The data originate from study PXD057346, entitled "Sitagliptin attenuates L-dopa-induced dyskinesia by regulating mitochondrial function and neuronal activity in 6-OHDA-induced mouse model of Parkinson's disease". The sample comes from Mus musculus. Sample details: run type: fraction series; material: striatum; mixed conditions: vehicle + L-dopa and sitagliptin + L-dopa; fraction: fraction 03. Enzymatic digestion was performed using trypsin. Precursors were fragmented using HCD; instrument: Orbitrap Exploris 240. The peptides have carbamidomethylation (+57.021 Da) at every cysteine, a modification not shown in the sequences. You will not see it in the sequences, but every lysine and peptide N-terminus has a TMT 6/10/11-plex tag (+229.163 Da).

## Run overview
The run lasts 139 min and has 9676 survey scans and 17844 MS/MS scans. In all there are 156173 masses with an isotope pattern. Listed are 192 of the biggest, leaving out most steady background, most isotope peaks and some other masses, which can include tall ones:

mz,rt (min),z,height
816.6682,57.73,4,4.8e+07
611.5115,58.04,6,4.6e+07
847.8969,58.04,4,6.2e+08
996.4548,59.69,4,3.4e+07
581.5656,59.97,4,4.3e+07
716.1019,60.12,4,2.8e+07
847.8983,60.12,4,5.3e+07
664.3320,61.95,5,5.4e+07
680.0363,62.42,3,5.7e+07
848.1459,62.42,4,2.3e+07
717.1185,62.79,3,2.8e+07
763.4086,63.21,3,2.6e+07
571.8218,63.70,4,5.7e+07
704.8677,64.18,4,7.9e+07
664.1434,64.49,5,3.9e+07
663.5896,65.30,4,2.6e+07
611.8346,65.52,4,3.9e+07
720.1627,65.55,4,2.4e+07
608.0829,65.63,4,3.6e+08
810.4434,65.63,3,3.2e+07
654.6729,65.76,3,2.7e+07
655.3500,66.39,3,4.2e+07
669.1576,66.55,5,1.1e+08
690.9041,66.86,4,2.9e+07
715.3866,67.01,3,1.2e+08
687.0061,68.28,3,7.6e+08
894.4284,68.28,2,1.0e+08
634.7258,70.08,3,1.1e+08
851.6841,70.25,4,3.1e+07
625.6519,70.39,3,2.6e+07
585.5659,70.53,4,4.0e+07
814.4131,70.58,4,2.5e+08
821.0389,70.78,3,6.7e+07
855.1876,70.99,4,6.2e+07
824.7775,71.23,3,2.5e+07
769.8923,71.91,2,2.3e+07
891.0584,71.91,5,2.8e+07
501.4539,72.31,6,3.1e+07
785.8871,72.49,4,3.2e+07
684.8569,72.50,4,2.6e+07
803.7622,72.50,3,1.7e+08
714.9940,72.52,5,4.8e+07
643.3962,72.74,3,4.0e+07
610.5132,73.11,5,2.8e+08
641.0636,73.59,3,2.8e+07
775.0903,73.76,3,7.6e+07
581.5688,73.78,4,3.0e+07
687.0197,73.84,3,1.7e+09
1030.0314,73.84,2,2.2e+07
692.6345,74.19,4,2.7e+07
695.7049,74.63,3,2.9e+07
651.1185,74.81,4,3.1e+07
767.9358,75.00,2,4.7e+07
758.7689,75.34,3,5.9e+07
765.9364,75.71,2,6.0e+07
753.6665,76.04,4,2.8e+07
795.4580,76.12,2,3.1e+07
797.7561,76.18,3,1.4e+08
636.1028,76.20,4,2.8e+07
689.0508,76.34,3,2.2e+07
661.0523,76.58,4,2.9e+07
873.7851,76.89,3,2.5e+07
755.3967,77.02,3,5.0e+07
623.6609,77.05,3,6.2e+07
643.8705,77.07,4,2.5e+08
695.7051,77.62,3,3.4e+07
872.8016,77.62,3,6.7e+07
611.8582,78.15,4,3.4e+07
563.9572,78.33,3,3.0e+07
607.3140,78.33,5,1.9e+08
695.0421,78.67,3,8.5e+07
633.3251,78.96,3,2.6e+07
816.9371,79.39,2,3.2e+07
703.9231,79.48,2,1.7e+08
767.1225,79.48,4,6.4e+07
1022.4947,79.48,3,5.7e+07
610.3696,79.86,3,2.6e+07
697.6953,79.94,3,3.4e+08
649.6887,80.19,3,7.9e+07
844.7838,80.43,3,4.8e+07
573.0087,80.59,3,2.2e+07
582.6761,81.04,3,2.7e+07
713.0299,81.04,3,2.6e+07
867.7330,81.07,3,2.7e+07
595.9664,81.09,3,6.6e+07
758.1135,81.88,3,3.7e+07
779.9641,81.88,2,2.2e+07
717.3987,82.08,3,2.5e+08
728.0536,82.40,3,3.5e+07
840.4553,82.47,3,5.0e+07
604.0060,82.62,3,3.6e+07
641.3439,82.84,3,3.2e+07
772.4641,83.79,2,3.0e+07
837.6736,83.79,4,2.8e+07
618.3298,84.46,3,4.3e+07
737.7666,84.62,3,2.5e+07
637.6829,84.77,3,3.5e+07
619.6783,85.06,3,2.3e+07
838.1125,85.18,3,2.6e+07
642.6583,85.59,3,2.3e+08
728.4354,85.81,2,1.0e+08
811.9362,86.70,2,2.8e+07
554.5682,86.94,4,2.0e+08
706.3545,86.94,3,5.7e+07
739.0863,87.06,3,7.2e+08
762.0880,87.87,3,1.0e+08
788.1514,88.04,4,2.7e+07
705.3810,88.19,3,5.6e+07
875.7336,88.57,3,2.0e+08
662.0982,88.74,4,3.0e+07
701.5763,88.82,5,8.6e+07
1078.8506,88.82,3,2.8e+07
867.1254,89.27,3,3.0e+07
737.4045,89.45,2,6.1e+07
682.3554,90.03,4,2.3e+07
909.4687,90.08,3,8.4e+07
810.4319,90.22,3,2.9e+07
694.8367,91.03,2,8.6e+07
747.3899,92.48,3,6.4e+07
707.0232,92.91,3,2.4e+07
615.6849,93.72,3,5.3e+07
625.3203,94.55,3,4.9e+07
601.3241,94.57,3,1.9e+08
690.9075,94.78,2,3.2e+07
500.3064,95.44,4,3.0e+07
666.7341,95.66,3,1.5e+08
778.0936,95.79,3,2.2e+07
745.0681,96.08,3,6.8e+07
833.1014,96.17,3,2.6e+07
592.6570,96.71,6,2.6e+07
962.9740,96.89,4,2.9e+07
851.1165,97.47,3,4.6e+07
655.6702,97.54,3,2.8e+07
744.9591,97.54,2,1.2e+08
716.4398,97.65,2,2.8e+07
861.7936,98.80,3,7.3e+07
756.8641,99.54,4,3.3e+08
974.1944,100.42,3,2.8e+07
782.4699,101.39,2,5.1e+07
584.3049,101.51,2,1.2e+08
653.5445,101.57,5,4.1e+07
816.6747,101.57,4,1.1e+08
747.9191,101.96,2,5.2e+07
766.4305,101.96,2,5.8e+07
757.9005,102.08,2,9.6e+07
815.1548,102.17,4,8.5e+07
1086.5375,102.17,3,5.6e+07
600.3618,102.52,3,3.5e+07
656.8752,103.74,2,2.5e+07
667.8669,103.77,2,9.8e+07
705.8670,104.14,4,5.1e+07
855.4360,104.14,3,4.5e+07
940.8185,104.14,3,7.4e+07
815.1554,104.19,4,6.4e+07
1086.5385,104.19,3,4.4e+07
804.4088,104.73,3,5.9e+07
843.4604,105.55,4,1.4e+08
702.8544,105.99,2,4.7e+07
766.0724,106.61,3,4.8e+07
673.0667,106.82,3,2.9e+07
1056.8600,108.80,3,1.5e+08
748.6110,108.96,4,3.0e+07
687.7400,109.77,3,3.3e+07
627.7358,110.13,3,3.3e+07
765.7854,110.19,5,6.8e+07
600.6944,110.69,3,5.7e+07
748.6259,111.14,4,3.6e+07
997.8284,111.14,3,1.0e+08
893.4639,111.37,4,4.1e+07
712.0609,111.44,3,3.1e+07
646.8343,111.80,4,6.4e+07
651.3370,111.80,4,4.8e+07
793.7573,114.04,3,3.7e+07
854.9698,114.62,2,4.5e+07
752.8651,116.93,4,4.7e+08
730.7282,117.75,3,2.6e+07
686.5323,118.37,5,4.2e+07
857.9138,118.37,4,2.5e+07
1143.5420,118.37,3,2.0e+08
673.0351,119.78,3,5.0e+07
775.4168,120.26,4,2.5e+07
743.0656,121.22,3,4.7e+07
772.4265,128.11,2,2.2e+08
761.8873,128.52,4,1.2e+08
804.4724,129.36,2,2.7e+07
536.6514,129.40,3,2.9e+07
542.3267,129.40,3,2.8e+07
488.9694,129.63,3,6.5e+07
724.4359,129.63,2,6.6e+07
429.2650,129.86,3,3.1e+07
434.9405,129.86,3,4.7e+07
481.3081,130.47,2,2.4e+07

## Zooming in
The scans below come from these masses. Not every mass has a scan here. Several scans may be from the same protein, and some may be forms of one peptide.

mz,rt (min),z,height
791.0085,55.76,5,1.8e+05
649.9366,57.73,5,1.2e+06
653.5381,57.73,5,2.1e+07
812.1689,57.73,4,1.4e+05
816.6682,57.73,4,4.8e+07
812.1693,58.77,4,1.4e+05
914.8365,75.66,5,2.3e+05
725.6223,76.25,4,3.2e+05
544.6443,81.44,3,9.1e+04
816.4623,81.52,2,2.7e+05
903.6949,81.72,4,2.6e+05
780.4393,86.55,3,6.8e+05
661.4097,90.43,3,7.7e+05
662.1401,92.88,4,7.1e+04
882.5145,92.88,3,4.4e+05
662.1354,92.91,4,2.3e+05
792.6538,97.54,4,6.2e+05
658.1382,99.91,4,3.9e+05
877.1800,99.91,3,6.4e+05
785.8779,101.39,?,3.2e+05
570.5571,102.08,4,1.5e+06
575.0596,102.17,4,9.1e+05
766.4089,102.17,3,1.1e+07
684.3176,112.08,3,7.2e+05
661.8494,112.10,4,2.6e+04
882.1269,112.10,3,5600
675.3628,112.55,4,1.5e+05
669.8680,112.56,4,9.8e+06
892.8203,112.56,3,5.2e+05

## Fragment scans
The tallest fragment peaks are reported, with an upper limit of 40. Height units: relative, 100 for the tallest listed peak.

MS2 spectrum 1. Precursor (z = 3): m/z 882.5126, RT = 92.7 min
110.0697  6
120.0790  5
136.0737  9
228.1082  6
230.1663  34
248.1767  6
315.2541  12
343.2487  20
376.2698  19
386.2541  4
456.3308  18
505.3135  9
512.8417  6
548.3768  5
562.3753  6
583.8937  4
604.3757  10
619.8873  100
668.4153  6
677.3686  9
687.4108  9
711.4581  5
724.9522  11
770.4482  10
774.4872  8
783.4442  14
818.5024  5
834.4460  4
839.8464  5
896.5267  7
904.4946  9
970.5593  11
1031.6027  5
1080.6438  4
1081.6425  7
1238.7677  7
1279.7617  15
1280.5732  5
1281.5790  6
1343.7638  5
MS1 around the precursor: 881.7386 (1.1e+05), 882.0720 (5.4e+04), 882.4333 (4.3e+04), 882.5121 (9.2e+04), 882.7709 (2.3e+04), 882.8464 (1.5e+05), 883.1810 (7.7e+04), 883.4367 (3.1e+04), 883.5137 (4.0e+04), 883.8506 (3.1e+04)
Proposed sequence: ILPNKVDPLVSLM(+15.99)M(+15.99)VEK
Probability: 0.99
What each peak is: 376.2698 y1 +K, 505.3135 y2 +E, 604.3757 y3 +V, 343.2487 b1 +I, 456.3308 b2 +L, 512.8417 b5++ +PNK, 562.3753 b6++ +V, 1238.7677 b7 +D, 619.8873 b7++, 668.4153 b8++ +P, 724.9522 b9++ +L, 774.4872 b10++ +V, 687.4108 y4-CH4SO, 834.4460 y5-CH4SO, 1343.7638 y10-CH4SO, 315.2541 a1, 783.4442 int PNKVD, 230.1663 cleaved tag

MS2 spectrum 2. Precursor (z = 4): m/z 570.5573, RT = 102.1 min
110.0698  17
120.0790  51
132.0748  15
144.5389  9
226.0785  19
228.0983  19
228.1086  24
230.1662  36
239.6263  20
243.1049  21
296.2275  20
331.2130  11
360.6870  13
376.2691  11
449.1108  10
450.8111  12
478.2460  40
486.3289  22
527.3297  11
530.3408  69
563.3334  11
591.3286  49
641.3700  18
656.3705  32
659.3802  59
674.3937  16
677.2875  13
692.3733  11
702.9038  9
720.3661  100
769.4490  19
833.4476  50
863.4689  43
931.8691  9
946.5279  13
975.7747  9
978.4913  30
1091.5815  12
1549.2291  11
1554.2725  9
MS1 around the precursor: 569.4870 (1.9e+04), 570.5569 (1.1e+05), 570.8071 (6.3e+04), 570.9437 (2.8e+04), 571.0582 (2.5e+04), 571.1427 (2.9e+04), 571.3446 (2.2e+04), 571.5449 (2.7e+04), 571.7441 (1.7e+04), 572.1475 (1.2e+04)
Proposed sequence: TM(+15.99)LELLNQLDGFEAT(-18.01)K
Probability: 0.90
What each peak is: 376.2691 y1 +K, 530.3408 y3 +AT(-18.01), 659.3802 y4 +E, 863.4689 y6 +GF, 978.4913 y7 +D, 1091.5815 y8 +L, 331.2130 b1 +T, 478.2460 b2 +M(+15.99), 591.3286 b3 +L, 720.3661 b4 +E, 833.4476 b5 +L, 946.5279 b6 +L, 641.3700 y4-H2O, 527.3297 b3-CH4SO, 656.3705 b4-CH4SO, 769.4490 b5-CH4SO, 563.3334 a3, 692.3733 a4, 243.1049 int NQ, 120.0790 imm. F, 230.1662 cleaved tag

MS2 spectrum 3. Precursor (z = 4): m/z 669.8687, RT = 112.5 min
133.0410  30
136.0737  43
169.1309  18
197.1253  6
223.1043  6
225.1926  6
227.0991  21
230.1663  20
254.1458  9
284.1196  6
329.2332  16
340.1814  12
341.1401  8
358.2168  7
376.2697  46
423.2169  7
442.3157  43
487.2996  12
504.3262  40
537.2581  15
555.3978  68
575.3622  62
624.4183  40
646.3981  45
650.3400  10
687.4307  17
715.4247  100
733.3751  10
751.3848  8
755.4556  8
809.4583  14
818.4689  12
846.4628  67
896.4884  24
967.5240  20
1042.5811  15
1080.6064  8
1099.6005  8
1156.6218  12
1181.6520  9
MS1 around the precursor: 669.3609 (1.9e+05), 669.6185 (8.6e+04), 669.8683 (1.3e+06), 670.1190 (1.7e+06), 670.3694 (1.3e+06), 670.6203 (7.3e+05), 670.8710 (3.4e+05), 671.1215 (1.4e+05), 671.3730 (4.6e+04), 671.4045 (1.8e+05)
Proposed sequence: VLICMPVGGPELTLASYAAQK
Probability: 0.99
What each peak is: 376.2697 y1 +K, 504.3262 y2 +Q, 575.3622 y3 +A, 646.3981 y4 +A, 809.4583 y5 +Y, 896.4884 y6 +S, 967.5240 y7 +A, 1080.6064 y8 +L, 1181.6520 y9 +T, 329.2332 b1 +V, 442.3157 b2 +L, 555.3978 b3 +I, 715.4247 b4 +C, 846.4628 b5 +M, 1042.5811 b7 +PV, 1099.6005 b8 +G, 1156.6218 b9 +G, 487.2996 y2-NH3, 687.4307 a4, 818.4689 a5, 169.1309 int PV-CO, 197.1253 int PV, 227.0991 int PE, 254.1458 int PVG, 284.1196 int GPE, 340.1814 int PEL, 341.1401 int GGPE, 537.2581 int PVGGPE, 133.0410 imm. C(cam), 136.0737 imm. Y, 230.1663 cleaved tag

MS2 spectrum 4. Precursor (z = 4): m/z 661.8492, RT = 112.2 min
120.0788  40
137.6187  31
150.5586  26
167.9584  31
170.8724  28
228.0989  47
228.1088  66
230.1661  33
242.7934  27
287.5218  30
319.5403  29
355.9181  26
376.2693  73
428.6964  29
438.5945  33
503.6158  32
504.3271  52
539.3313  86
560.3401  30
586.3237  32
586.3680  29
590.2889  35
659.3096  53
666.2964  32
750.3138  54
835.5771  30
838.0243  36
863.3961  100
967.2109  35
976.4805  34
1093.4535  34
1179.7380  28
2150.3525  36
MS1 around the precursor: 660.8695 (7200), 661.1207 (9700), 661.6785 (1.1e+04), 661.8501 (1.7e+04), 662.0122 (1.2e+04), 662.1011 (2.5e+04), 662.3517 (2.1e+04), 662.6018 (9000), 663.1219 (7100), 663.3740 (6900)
Proposed sequence: SSADCLIQAVQGEGFLSLYK
Probability: 0.90
What each peak is: 376.2693 y1 +K, 539.3313 y2 +Y, 590.2889 b4, 750.3138 b5 +C, 863.3961 b6 +L, 976.4805 b7 +I, 120.0788 imm. F, 230.1661 cleaved tag

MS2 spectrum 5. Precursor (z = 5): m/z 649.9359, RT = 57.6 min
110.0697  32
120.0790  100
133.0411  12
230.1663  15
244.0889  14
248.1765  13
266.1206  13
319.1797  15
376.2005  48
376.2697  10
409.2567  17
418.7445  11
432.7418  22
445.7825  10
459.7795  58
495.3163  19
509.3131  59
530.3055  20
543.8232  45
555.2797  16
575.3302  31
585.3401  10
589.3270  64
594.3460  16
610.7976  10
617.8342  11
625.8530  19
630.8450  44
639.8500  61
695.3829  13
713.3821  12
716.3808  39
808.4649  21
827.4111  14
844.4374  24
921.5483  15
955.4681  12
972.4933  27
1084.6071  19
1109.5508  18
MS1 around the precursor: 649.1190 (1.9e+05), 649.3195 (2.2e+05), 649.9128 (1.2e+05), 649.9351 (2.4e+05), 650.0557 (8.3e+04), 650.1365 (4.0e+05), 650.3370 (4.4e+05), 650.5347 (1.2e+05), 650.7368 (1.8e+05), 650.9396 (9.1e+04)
Proposed sequence: KTETVCTFQDGALVQHQQWD(-18.01)GK
Probability: 0.90
What each peak is: 376.2697 y1 +K, 530.3055 y3 +D(-18.01)G, 716.3808 y4 +W, 844.4374 y5 +Q, 972.4933 y6 +Q, 1109.5508 y7 +H, 555.2797 y7++, 409.2567 b3++ +KTE, 459.7795 b4++ +T, 509.3131 b5++ +V, 589.3270 b6++ +C, 639.8500 b7++ +T, 713.3821 b8++ +F, 827.4111 y5-NH3, 955.4681 y6-NH3, 610.7976 y8-NH3++, 630.8450 b7-H2O++, 244.0889 int QD, 266.1206 int QH, 110.0697 imm. H, 120.0790 imm. F, 133.0411 imm. C(cam), 230.1663 cleaved tag

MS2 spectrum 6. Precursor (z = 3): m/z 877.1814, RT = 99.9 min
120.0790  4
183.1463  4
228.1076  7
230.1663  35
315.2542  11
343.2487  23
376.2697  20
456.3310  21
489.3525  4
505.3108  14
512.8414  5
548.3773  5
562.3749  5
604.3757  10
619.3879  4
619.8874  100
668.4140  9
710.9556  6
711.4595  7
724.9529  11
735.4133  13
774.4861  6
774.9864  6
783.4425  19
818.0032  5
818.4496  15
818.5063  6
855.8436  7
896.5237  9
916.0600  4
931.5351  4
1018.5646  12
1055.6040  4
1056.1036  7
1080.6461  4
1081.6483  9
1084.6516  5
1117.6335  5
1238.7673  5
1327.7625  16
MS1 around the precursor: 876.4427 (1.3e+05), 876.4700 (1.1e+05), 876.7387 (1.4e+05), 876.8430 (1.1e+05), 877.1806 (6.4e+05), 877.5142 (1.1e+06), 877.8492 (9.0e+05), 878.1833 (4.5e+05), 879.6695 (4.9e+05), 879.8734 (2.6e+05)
Relative to scan 1, the neutral mass is about 15.99 Da lighter. Shared peaks include that scan's b7, b7++, b8++, b9++, b10++, y1, y2 and y3.
Proposed sequence: ILPNKVDPLVSLM(+15.99)MVEK
Probability: 0.95
What each peak is: 376.2697 y1 +K, 505.3108 y2 +E, 604.3757 y3 +V, 735.4133 y4 +M, 343.2487 b1 +I, 456.3310 b2 +L, 512.8414 b5++ +PNK, 562.3749 b6++ +V, 1238.7673 b7 +D, 619.8874 b7++, 668.4140 b8++ +P, 724.9529 b9++ +L, 774.4861 b10++ +V, 818.0032 b11++ +S, 818.4496 y5-CH4SO, 931.5351 y6-CH4SO, 1018.5646 y7-CH4SO, 1117.6335 y8-CH4SO, 1327.7625 y10-CH4SO, 315.2542 a1, 855.8436 prec-CH4SO+++, 783.4425 int PNKVD, 230.1663 cleaved tag, 774.9864 b10++ M+1, 818.5063 b11++ M+1

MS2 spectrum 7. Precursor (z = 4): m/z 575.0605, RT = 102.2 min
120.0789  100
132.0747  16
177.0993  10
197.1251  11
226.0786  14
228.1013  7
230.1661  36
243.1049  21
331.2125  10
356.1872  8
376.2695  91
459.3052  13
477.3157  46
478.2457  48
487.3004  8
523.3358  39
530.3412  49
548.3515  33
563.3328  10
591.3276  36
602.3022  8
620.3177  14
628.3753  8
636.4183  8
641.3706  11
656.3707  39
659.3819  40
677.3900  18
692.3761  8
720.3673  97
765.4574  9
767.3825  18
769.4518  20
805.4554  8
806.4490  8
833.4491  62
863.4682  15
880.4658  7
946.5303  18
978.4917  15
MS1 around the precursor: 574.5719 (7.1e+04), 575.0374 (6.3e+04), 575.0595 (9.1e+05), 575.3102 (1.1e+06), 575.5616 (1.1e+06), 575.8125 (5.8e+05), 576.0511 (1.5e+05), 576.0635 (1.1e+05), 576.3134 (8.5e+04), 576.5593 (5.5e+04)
Compared with scan 2, the neutral mass is about 18.01 Da heavier. Recurring here: that scan's b1, b2, b3, b4, b5, b6 and y1. Moved by the same mass: scan 2's y3 to 548.3515, y4 to 677.3900.
Proposed sequence: TM(+15.99)LELLNQLDGFEATK
Probability: 0.99
What each peak is: 376.2695 y1 +K, 477.3157 y2 +T, 548.3515 y3 +A, 677.3900 y4 +E, 331.2125 b1 +T, 478.2457 b2 +M(+15.99), 591.3276 b3 +L, 720.3673 b4 +E, 833.4491 b5 +L, 946.5303 b6 +L, 459.3052 y2-H2O, 530.3412 y3-H2O, 659.3819 y4-H2O, 806.4490 y5-H2O, 863.4682 y6-H2O, 978.4917 y7-H2O, 656.3707 b4-CH4SO, 769.4518 b5-CH4SO, 563.3328 a3, 692.3761 a4, 805.4554 a5, 243.1049 int NQ, 356.1872 int LNQ, 120.0789 imm. F, 230.1661 cleaved tag

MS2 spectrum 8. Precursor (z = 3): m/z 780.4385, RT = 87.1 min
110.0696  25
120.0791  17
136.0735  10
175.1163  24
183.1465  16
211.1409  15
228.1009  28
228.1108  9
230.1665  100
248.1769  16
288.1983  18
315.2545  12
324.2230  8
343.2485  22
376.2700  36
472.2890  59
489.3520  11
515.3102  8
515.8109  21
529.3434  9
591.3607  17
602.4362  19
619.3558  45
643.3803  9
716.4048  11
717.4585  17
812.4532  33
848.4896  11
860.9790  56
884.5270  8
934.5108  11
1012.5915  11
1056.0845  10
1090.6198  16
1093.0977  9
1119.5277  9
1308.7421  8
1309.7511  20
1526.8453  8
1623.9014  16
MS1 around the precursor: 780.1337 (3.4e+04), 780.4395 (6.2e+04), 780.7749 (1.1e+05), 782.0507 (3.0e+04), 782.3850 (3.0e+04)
Proposed sequence: IEFPPPNEEARLDILK
Probability: 0.99
What each peak is: 376.2700 y1 +K, 489.3520 y2 +L, 602.4362 y3 +I, 717.4585 y4 +D, 529.3434 y7++ +ARL, 1526.8453 y11, 1623.9014 y12 +P, 812.4532 y12++, 860.9790 y13++ +P, 934.5108 y14++ +F, 343.2485 b1 +I, 472.2890 b2 +E, 619.3558 b3 +F, 716.4048 b4 +P, 315.2545 a1, 591.3607 a3, 120.0791 imm. F, 230.1665 cleaved tag

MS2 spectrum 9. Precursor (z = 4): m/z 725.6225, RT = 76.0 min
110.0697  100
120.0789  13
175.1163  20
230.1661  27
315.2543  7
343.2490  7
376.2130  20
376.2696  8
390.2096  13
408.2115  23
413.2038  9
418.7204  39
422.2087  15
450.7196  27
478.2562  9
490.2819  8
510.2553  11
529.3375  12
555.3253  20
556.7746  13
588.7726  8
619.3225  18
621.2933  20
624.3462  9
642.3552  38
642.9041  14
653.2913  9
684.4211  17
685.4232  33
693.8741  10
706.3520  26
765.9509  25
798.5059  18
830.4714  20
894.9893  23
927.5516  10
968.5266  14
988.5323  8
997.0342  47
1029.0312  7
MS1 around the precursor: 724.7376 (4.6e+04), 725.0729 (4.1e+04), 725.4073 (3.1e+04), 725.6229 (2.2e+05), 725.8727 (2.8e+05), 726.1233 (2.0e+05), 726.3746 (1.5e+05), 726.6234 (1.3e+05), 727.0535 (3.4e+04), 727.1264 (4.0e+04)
Proposed sequence: LM(+15.99)ESHGFEEYM(+15.99)KELGVGLALR
Probability: 0.99
What each peak is: 175.1163 y1 +R, 529.3375 y5, 685.4232 y7 +GV, 798.5059 y8 +L, 927.5516 y9 +E, 642.9041 y10++ +K, 1029.0312 y16++, 343.2490 b1 +L, 490.2819 b2 +M(+15.99), 619.3225 b3 +E, 706.3520 b4 +S, 422.2087 b5++ +H, 450.7196 b6++ +G, 588.7726 b8++ +FE, 653.2913 b9++ +E, 997.0342 y16-CH4SO++, 555.3253 b3-CH4SO, 642.3552 b4-CH4SO, 413.2038 b5-H2O++, 315.2543 a1, 110.0697 imm. H, 120.0789 imm. F, 230.1661 cleaved tag

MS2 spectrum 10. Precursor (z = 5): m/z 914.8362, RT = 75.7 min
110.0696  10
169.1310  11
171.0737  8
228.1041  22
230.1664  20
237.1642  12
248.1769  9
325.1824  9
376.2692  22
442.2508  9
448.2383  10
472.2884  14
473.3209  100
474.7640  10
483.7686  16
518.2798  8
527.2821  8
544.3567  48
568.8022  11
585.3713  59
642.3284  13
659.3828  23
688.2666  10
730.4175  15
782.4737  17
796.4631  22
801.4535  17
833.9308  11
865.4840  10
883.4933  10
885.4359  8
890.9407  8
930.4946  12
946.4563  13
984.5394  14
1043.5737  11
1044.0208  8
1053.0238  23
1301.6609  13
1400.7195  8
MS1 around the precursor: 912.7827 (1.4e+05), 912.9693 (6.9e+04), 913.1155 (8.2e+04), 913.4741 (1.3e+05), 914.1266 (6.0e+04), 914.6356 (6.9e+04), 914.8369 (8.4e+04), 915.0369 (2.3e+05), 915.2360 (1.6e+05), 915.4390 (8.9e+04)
Proposed sequence: IELPNSTSTEVEM(+15.99)TPSSEASEPVQNGN(+0.98)LSHNIEAADAPK with an M+1 precursor
Probability: 0.80
What each peak is: 376.2692 y1 +K, 473.3209 y2 +P, 237.1642 y2++, 544.3567 y3 +A, 659.3828 y4 +D, 730.4175 y5 +A, 801.4535 y6 +A, 930.4946 y7 +E, 1043.5737 y8 +I, 890.9407 y15++, 1053.0238 y18++ +PVQ, 472.2884 b2 +IE, 585.3713 b3 +L, 796.4631 b5 +PN, 883.4933 b6 +S, 984.5394 b7 +T, 1301.6609 b10 +STE, 1400.7195 b11 +V, 946.4563 y16-NH3++, 1044.0208 y18-H2O++, 865.4840 b6-H2O, 325.1824 int LPN, 110.0696 imm. H, 230.1664 cleaved tag

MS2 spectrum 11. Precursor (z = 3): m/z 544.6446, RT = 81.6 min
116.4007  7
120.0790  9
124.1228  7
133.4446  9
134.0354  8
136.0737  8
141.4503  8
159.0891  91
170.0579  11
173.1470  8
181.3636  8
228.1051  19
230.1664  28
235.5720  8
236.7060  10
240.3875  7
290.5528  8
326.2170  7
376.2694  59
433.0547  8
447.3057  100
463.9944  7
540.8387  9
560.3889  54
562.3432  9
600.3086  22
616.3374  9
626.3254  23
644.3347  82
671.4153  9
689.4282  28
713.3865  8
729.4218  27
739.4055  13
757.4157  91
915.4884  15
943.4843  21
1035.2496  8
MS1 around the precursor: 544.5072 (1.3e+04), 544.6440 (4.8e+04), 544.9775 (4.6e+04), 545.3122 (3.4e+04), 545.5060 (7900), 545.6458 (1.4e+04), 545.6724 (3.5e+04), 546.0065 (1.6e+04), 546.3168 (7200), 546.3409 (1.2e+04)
Proposed sequence: PSETLWEIAK
Probability: 0.99
What each peak is: 376.2694 y1 +K, 447.3057 y2 +A, 560.3889 y3 +I, 689.4282 y4 +E, 644.3347 b4, 757.4157 b5 +L, 943.4843 b6 +W, 671.4153 y4-H2O, 626.3254 b4-H2O, 739.4055 b5-H2O, 616.3374 a4, 729.4218 a5, 159.0891 imm. W, 230.1664 cleaved tag

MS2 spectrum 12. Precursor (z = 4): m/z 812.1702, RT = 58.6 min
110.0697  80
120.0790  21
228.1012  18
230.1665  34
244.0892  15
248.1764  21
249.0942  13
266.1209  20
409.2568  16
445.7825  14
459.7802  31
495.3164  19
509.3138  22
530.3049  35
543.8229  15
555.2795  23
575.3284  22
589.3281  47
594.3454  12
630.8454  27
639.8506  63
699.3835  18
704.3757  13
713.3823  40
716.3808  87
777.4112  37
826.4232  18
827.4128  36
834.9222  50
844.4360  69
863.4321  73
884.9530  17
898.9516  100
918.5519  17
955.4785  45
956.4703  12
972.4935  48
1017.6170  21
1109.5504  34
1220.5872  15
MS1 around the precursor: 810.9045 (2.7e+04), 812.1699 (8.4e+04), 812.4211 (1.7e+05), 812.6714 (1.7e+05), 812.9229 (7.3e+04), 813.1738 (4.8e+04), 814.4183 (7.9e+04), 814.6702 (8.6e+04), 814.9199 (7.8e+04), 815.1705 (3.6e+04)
The same neutral mass as scan 5, in a different charge state. Recurring here: scan 5's b7++, b8++, y3, y4, y5, y6, y7 and y7++.
Proposed sequence: KTETVCTFQDGALVQHQQWD(-18.01)GK
Probability: 0.90
What each peak is: 530.3049 y3 +D(-18.01)GK, 716.3808 y4 +W, 844.4360 y5 +Q, 972.4935 y6 +Q, 1109.5504 y7 +H, 555.2795 y7++, 409.2568 b3++ +KTE, 918.5519 b4 +T, 459.7802 b4++, 1017.6170 b5 +V, 509.3138 b5++, 589.3281 b6++ +C, 639.8506 b7++ +T, 713.3823 b8++ +F, 777.4112 b9++ +Q, 834.9222 b10++ +D, 863.4321 b11++ +G, 898.9516 b12++ +A, 826.4232 y5-H2O, 827.4128 y5-NH3, 1220.5872 y8-NH3, 630.8454 b7-H2O++, 704.3757 b8-H2O++, 244.0892 int QD, 266.1209 int QH, 110.0697 imm. H, 120.0790 imm. F, 230.1665 cleaved tag

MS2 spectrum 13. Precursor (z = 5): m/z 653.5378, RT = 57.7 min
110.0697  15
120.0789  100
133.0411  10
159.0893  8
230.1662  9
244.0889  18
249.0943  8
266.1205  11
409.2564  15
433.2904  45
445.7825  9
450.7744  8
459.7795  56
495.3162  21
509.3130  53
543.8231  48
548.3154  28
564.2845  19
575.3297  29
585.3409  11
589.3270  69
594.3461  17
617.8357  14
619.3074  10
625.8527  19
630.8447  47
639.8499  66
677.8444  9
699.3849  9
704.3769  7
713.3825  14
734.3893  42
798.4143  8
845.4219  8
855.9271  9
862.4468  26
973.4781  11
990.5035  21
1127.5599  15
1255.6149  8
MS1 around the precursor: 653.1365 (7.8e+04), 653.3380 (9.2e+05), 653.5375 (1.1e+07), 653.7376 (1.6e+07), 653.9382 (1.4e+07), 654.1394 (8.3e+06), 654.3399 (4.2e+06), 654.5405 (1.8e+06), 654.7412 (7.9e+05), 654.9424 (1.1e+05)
Relative to scan 12, this peptide measures about 18.00 Da heavier. The peaks in common include scan 12's b3++, b4++, b5++, b6++, b7++ and b8++. Shifted by that mass: scan 12's y3 to 548.3154, y4 to 734.3893, y5 to 862.4468, y6 to 990.5035, y7 to 1127.5599.
Proposed sequence: KTETVCTFQDGALVQHQQWDGK
Probability: 0.99
What each peak is: 433.2904 y2 +GK, 548.3154 y3 +D, 734.3893 y4 +W, 862.4468 y5 +Q, 990.5035 y6 +Q, 1127.5599 y7 +H, 564.2845 y7++, 1255.6149 y8 +Q, 677.8444 y9++ +V, 798.4143 y12++ +GAL, 855.9271 y13++ +D, 409.2564 b3++ +KTE, 459.7795 b4++ +T, 509.3130 b5++ +V, 589.3270 b6++ +C, 639.8499 b7++ +T, 713.3825 b8++ +F, 845.4219 y5-NH3, 973.4781 y6-NH3, 619.3074 y8-H2O++, 450.7744 b4-H2O++, 630.8447 b7-H2O++, 704.3769 b8-H2O++, 244.0889 int QD, 266.1205 int QH, 110.0697 imm. H, 120.0789 imm. F, 133.0411 imm. C(cam), 159.0893 imm. W, 230.1662 cleaved tag

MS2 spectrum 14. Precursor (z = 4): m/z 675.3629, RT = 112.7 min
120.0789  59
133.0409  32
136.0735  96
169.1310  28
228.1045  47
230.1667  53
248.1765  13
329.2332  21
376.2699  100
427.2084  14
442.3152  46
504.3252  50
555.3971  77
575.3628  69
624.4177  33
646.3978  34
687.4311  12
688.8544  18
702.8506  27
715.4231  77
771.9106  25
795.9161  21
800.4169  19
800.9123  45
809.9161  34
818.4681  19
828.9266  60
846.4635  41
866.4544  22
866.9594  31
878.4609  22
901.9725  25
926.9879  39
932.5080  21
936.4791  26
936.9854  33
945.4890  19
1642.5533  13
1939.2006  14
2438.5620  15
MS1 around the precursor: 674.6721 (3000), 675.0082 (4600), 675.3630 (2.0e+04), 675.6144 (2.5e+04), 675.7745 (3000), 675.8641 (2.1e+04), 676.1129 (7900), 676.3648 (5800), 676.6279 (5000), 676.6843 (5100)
Compared with scan 3, the neutral mass is about 21.98 Da heavier. Recurring here: scan 3's b2, b3, b4, b5, y1, y2, y3 and y4.
Proposed sequence: VLICMPVGGPELTLASYAAQK plus a sodium ion in place of a proton (+21.982 Da), site not determined
Probability: 0.90
What each peak is: 376.2699 y1 +K, 504.3252 y2 +Q, 575.3628 y3 +A, 646.3978 y4 +A, 771.9106 y12++, 800.4169 y13++ +G, 828.9266 y14++ +G, 878.4609 y15++ +V, 926.9879 y16++ +P, 329.2332 b1 +V, 442.3152 b2 +L, 555.3971 b3 +I, 715.4231 b4 +C, 846.4635 b5 +M, 687.4311 a4, 818.4681 a5, 133.0409 imm. C(cam), 136.0735 imm. Y, 230.1667 cleaved tag

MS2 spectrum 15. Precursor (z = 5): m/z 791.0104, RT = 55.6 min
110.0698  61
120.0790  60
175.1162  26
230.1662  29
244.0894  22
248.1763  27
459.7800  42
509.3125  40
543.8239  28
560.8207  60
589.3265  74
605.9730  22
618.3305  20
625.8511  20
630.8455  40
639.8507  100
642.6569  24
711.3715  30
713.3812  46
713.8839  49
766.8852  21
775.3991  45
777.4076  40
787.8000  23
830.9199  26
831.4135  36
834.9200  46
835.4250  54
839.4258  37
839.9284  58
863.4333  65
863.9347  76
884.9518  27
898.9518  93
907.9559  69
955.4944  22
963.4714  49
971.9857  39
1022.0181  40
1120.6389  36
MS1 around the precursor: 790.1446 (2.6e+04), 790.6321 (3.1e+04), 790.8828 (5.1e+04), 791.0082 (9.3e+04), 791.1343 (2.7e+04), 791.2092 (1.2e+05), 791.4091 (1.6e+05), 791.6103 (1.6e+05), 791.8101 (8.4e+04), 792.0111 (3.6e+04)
Compared with scan 13, the neutral mass is about 687.36 Da heavier. Shared peaks include scan 13's b4++, b5++, b6++, b7++ and b8++. Moved by the same mass, divided by the ion's charge: scan 13's y2 to 1120.6389 (y8 here), y7++ to 907.9559 (y13++ here).
Proposed sequence: KTETVCTFQDGALVQHQQWDGKESTITR
Probability: 0.99
What each peak is: 175.1162 y1 +R, 1120.6389 y8, 560.8207 y8++, 618.3305 y9++ +D, 711.3715 y10++ +W, 775.3991 y11++ +Q, 839.4258 y12++ +Q, 907.9559 y13++ +H, 971.9857 y14++ +Q, 459.7800 b4++, 509.3125 b5++ +V, 589.3265 b6++ +C, 639.8507 b7++ +T, 713.3812 b8++ +F, 777.4076 b9++ +Q, 834.9200 b10++ +D, 863.4333 b11++ +G, 898.9518 b12++ +A, 955.4944 b13++ +L, 963.4714 b21+++, 766.8852 y11-NH3++, 830.9199 y12-NH3++, 630.8455 b7-H2O++, 244.0894 int QD, 110.0698 imm. H, 120.0790 imm. F, 230.1662 cleaved tag, 713.8839 b8++ M+1, 835.4250 b10++ M+1, 839.9284 y12++ M+1, 863.9347 b11++ M+1

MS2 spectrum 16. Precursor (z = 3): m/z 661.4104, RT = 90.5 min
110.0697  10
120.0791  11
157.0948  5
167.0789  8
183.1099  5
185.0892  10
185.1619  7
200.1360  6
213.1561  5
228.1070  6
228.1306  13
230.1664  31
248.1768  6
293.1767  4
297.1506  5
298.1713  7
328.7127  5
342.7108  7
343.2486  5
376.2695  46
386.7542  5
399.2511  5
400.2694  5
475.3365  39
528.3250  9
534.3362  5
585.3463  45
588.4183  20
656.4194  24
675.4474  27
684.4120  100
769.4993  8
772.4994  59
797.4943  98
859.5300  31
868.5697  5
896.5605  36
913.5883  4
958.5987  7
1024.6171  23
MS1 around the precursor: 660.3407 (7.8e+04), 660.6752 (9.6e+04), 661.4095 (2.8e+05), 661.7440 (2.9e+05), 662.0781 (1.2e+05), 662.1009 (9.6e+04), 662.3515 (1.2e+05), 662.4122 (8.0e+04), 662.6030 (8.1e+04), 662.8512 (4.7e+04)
Proposed sequence: LGQGVLVQVSPSLVK
Probability: 0.99
What each peak is: 376.2695 y1 +K, 475.3365 y2 +V, 588.4183 y3 +L, 675.4474 y4 +S, 772.4994 y5 +P, 386.7542 y5++, 859.5300 y6 +S, 958.5987 y7 +V, 343.2486 b1 +L, 400.2694 b2 +G, 528.3250 b3 +Q, 585.3463 b4 +G, 684.4120 b5 +V, 797.4943 b6 +L, 896.5605 b7 +V, 1024.6171 b8 +Q, 656.4194 a5, 769.4993 a6, 868.5697 a7, 157.0948 int GV, 167.0789 int SP-H2O, 185.0892 int SP, 185.1619 int VL-CO, 200.1360 int VQ-CO, 213.1561 int VL, 228.1306 int VQ, 298.1713 int PSL, 230.1664 cleaved tag

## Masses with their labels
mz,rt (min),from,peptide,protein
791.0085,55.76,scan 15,KTETVCTFQDGALVQHQQWDGKESTITR,Fabp5
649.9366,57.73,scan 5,KTETVCTFQDGALVQHQQWD(-18.01)GK,Fabp5
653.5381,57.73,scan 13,KTETVCTFQDGALVQHQQWDGK,Fabp5
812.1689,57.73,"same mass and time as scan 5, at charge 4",KTETVCTFQDGALVQHQQWD(-18.01)GK,Fabp5
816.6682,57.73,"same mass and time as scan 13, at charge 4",KTETVCTFQDGALVQHQQWDGK,Fabp5
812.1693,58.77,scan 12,KTETVCTFQDGALVQHQQWD(-18.01)GK,Fabp5
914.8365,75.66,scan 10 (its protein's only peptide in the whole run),IELPNSTSTEVEM(+15.99)TPSSEASEPVQNGN(+0.98)LSHNIEAADAPK with an M+1 precursor (uncertain),"Slc24a2 (or a close relative), if the peptide is right (rests on one peptide)"
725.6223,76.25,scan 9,LM(+15.99)ESHGFEEYM(+15.99)KELGVGLALR,Fabp5
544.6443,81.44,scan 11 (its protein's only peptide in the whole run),PSETLWEIAK,Dync2li1 (rests on one peptide)
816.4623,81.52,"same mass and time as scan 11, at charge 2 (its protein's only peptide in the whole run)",PSETLWEIAK,Dync2li1 (rests on one peptide)
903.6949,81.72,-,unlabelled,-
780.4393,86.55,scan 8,IEFPPPNEEARLDILK,Psmc5
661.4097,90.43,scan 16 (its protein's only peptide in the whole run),LGQGVLVQVSPSLVK,Exosc2 (rests on one peptide)
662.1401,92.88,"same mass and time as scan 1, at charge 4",ILPNKVDPLVSLM(+15.99)M(+15.99)VEK,Psmc5
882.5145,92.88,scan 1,ILPNKVDPLVSLM(+15.99)M(+15.99)VEK,Psmc5
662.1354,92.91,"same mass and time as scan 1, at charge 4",ILPNKVDPLVSLM(+15.99)M(+15.99)VEK,Psmc5
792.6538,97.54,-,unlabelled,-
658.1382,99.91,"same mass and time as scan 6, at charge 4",ILPNKVDPLVSLM(+15.99)MVEK,Psmc5
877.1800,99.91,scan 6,ILPNKVDPLVSLM(+15.99)MVEK,Psmc5
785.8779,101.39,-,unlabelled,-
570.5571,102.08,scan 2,TM(+15.99)LELLNQLDGFEAT(-18.01)K,Psmc5
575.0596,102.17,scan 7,TM(+15.99)LELLNQLDGFEATK,Psmc5
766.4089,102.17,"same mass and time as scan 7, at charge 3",TM(+15.99)LELLNQLDGFEATK,Psmc5
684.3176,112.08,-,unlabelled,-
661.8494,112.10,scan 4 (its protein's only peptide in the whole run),SSADCLIQAVQGEGFLSLYK,Slc25a27 (rests on one peptide)
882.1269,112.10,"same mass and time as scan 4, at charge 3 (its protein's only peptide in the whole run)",SSADCLIQAVQGEGFLSLYK,Slc25a27 (rests on one peptide)
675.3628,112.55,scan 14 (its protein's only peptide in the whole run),VLICMPVGGPELTLASYAAQK + a sodium ion in place of a proton (+21.982 Da) (site open),Phactr1 (rests on one peptide)
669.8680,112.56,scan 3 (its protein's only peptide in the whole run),VLICMPVGGPELTLASYAAQK,Phactr1 (rests on one peptide)
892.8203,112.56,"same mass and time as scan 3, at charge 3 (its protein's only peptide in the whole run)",VLICMPVGGPELTLASYAAQK,Phactr1 (rests on one peptide)

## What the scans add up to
- Scans 1, 2, 6, 7 and 8: 3 peptides of 26S proteasome regulatory subunit 8 (Psmc5, P62196). These scans cover residues 126-142, 272-287 and 315-330 of its 406 residues.
- Scans 5, 9, 12, 13 and 15: 3 peptides of Fatty acid-binding protein 5 (Fabp5, Q05816). These scans cover residues 13-33 and 82-109 of its 135 residues.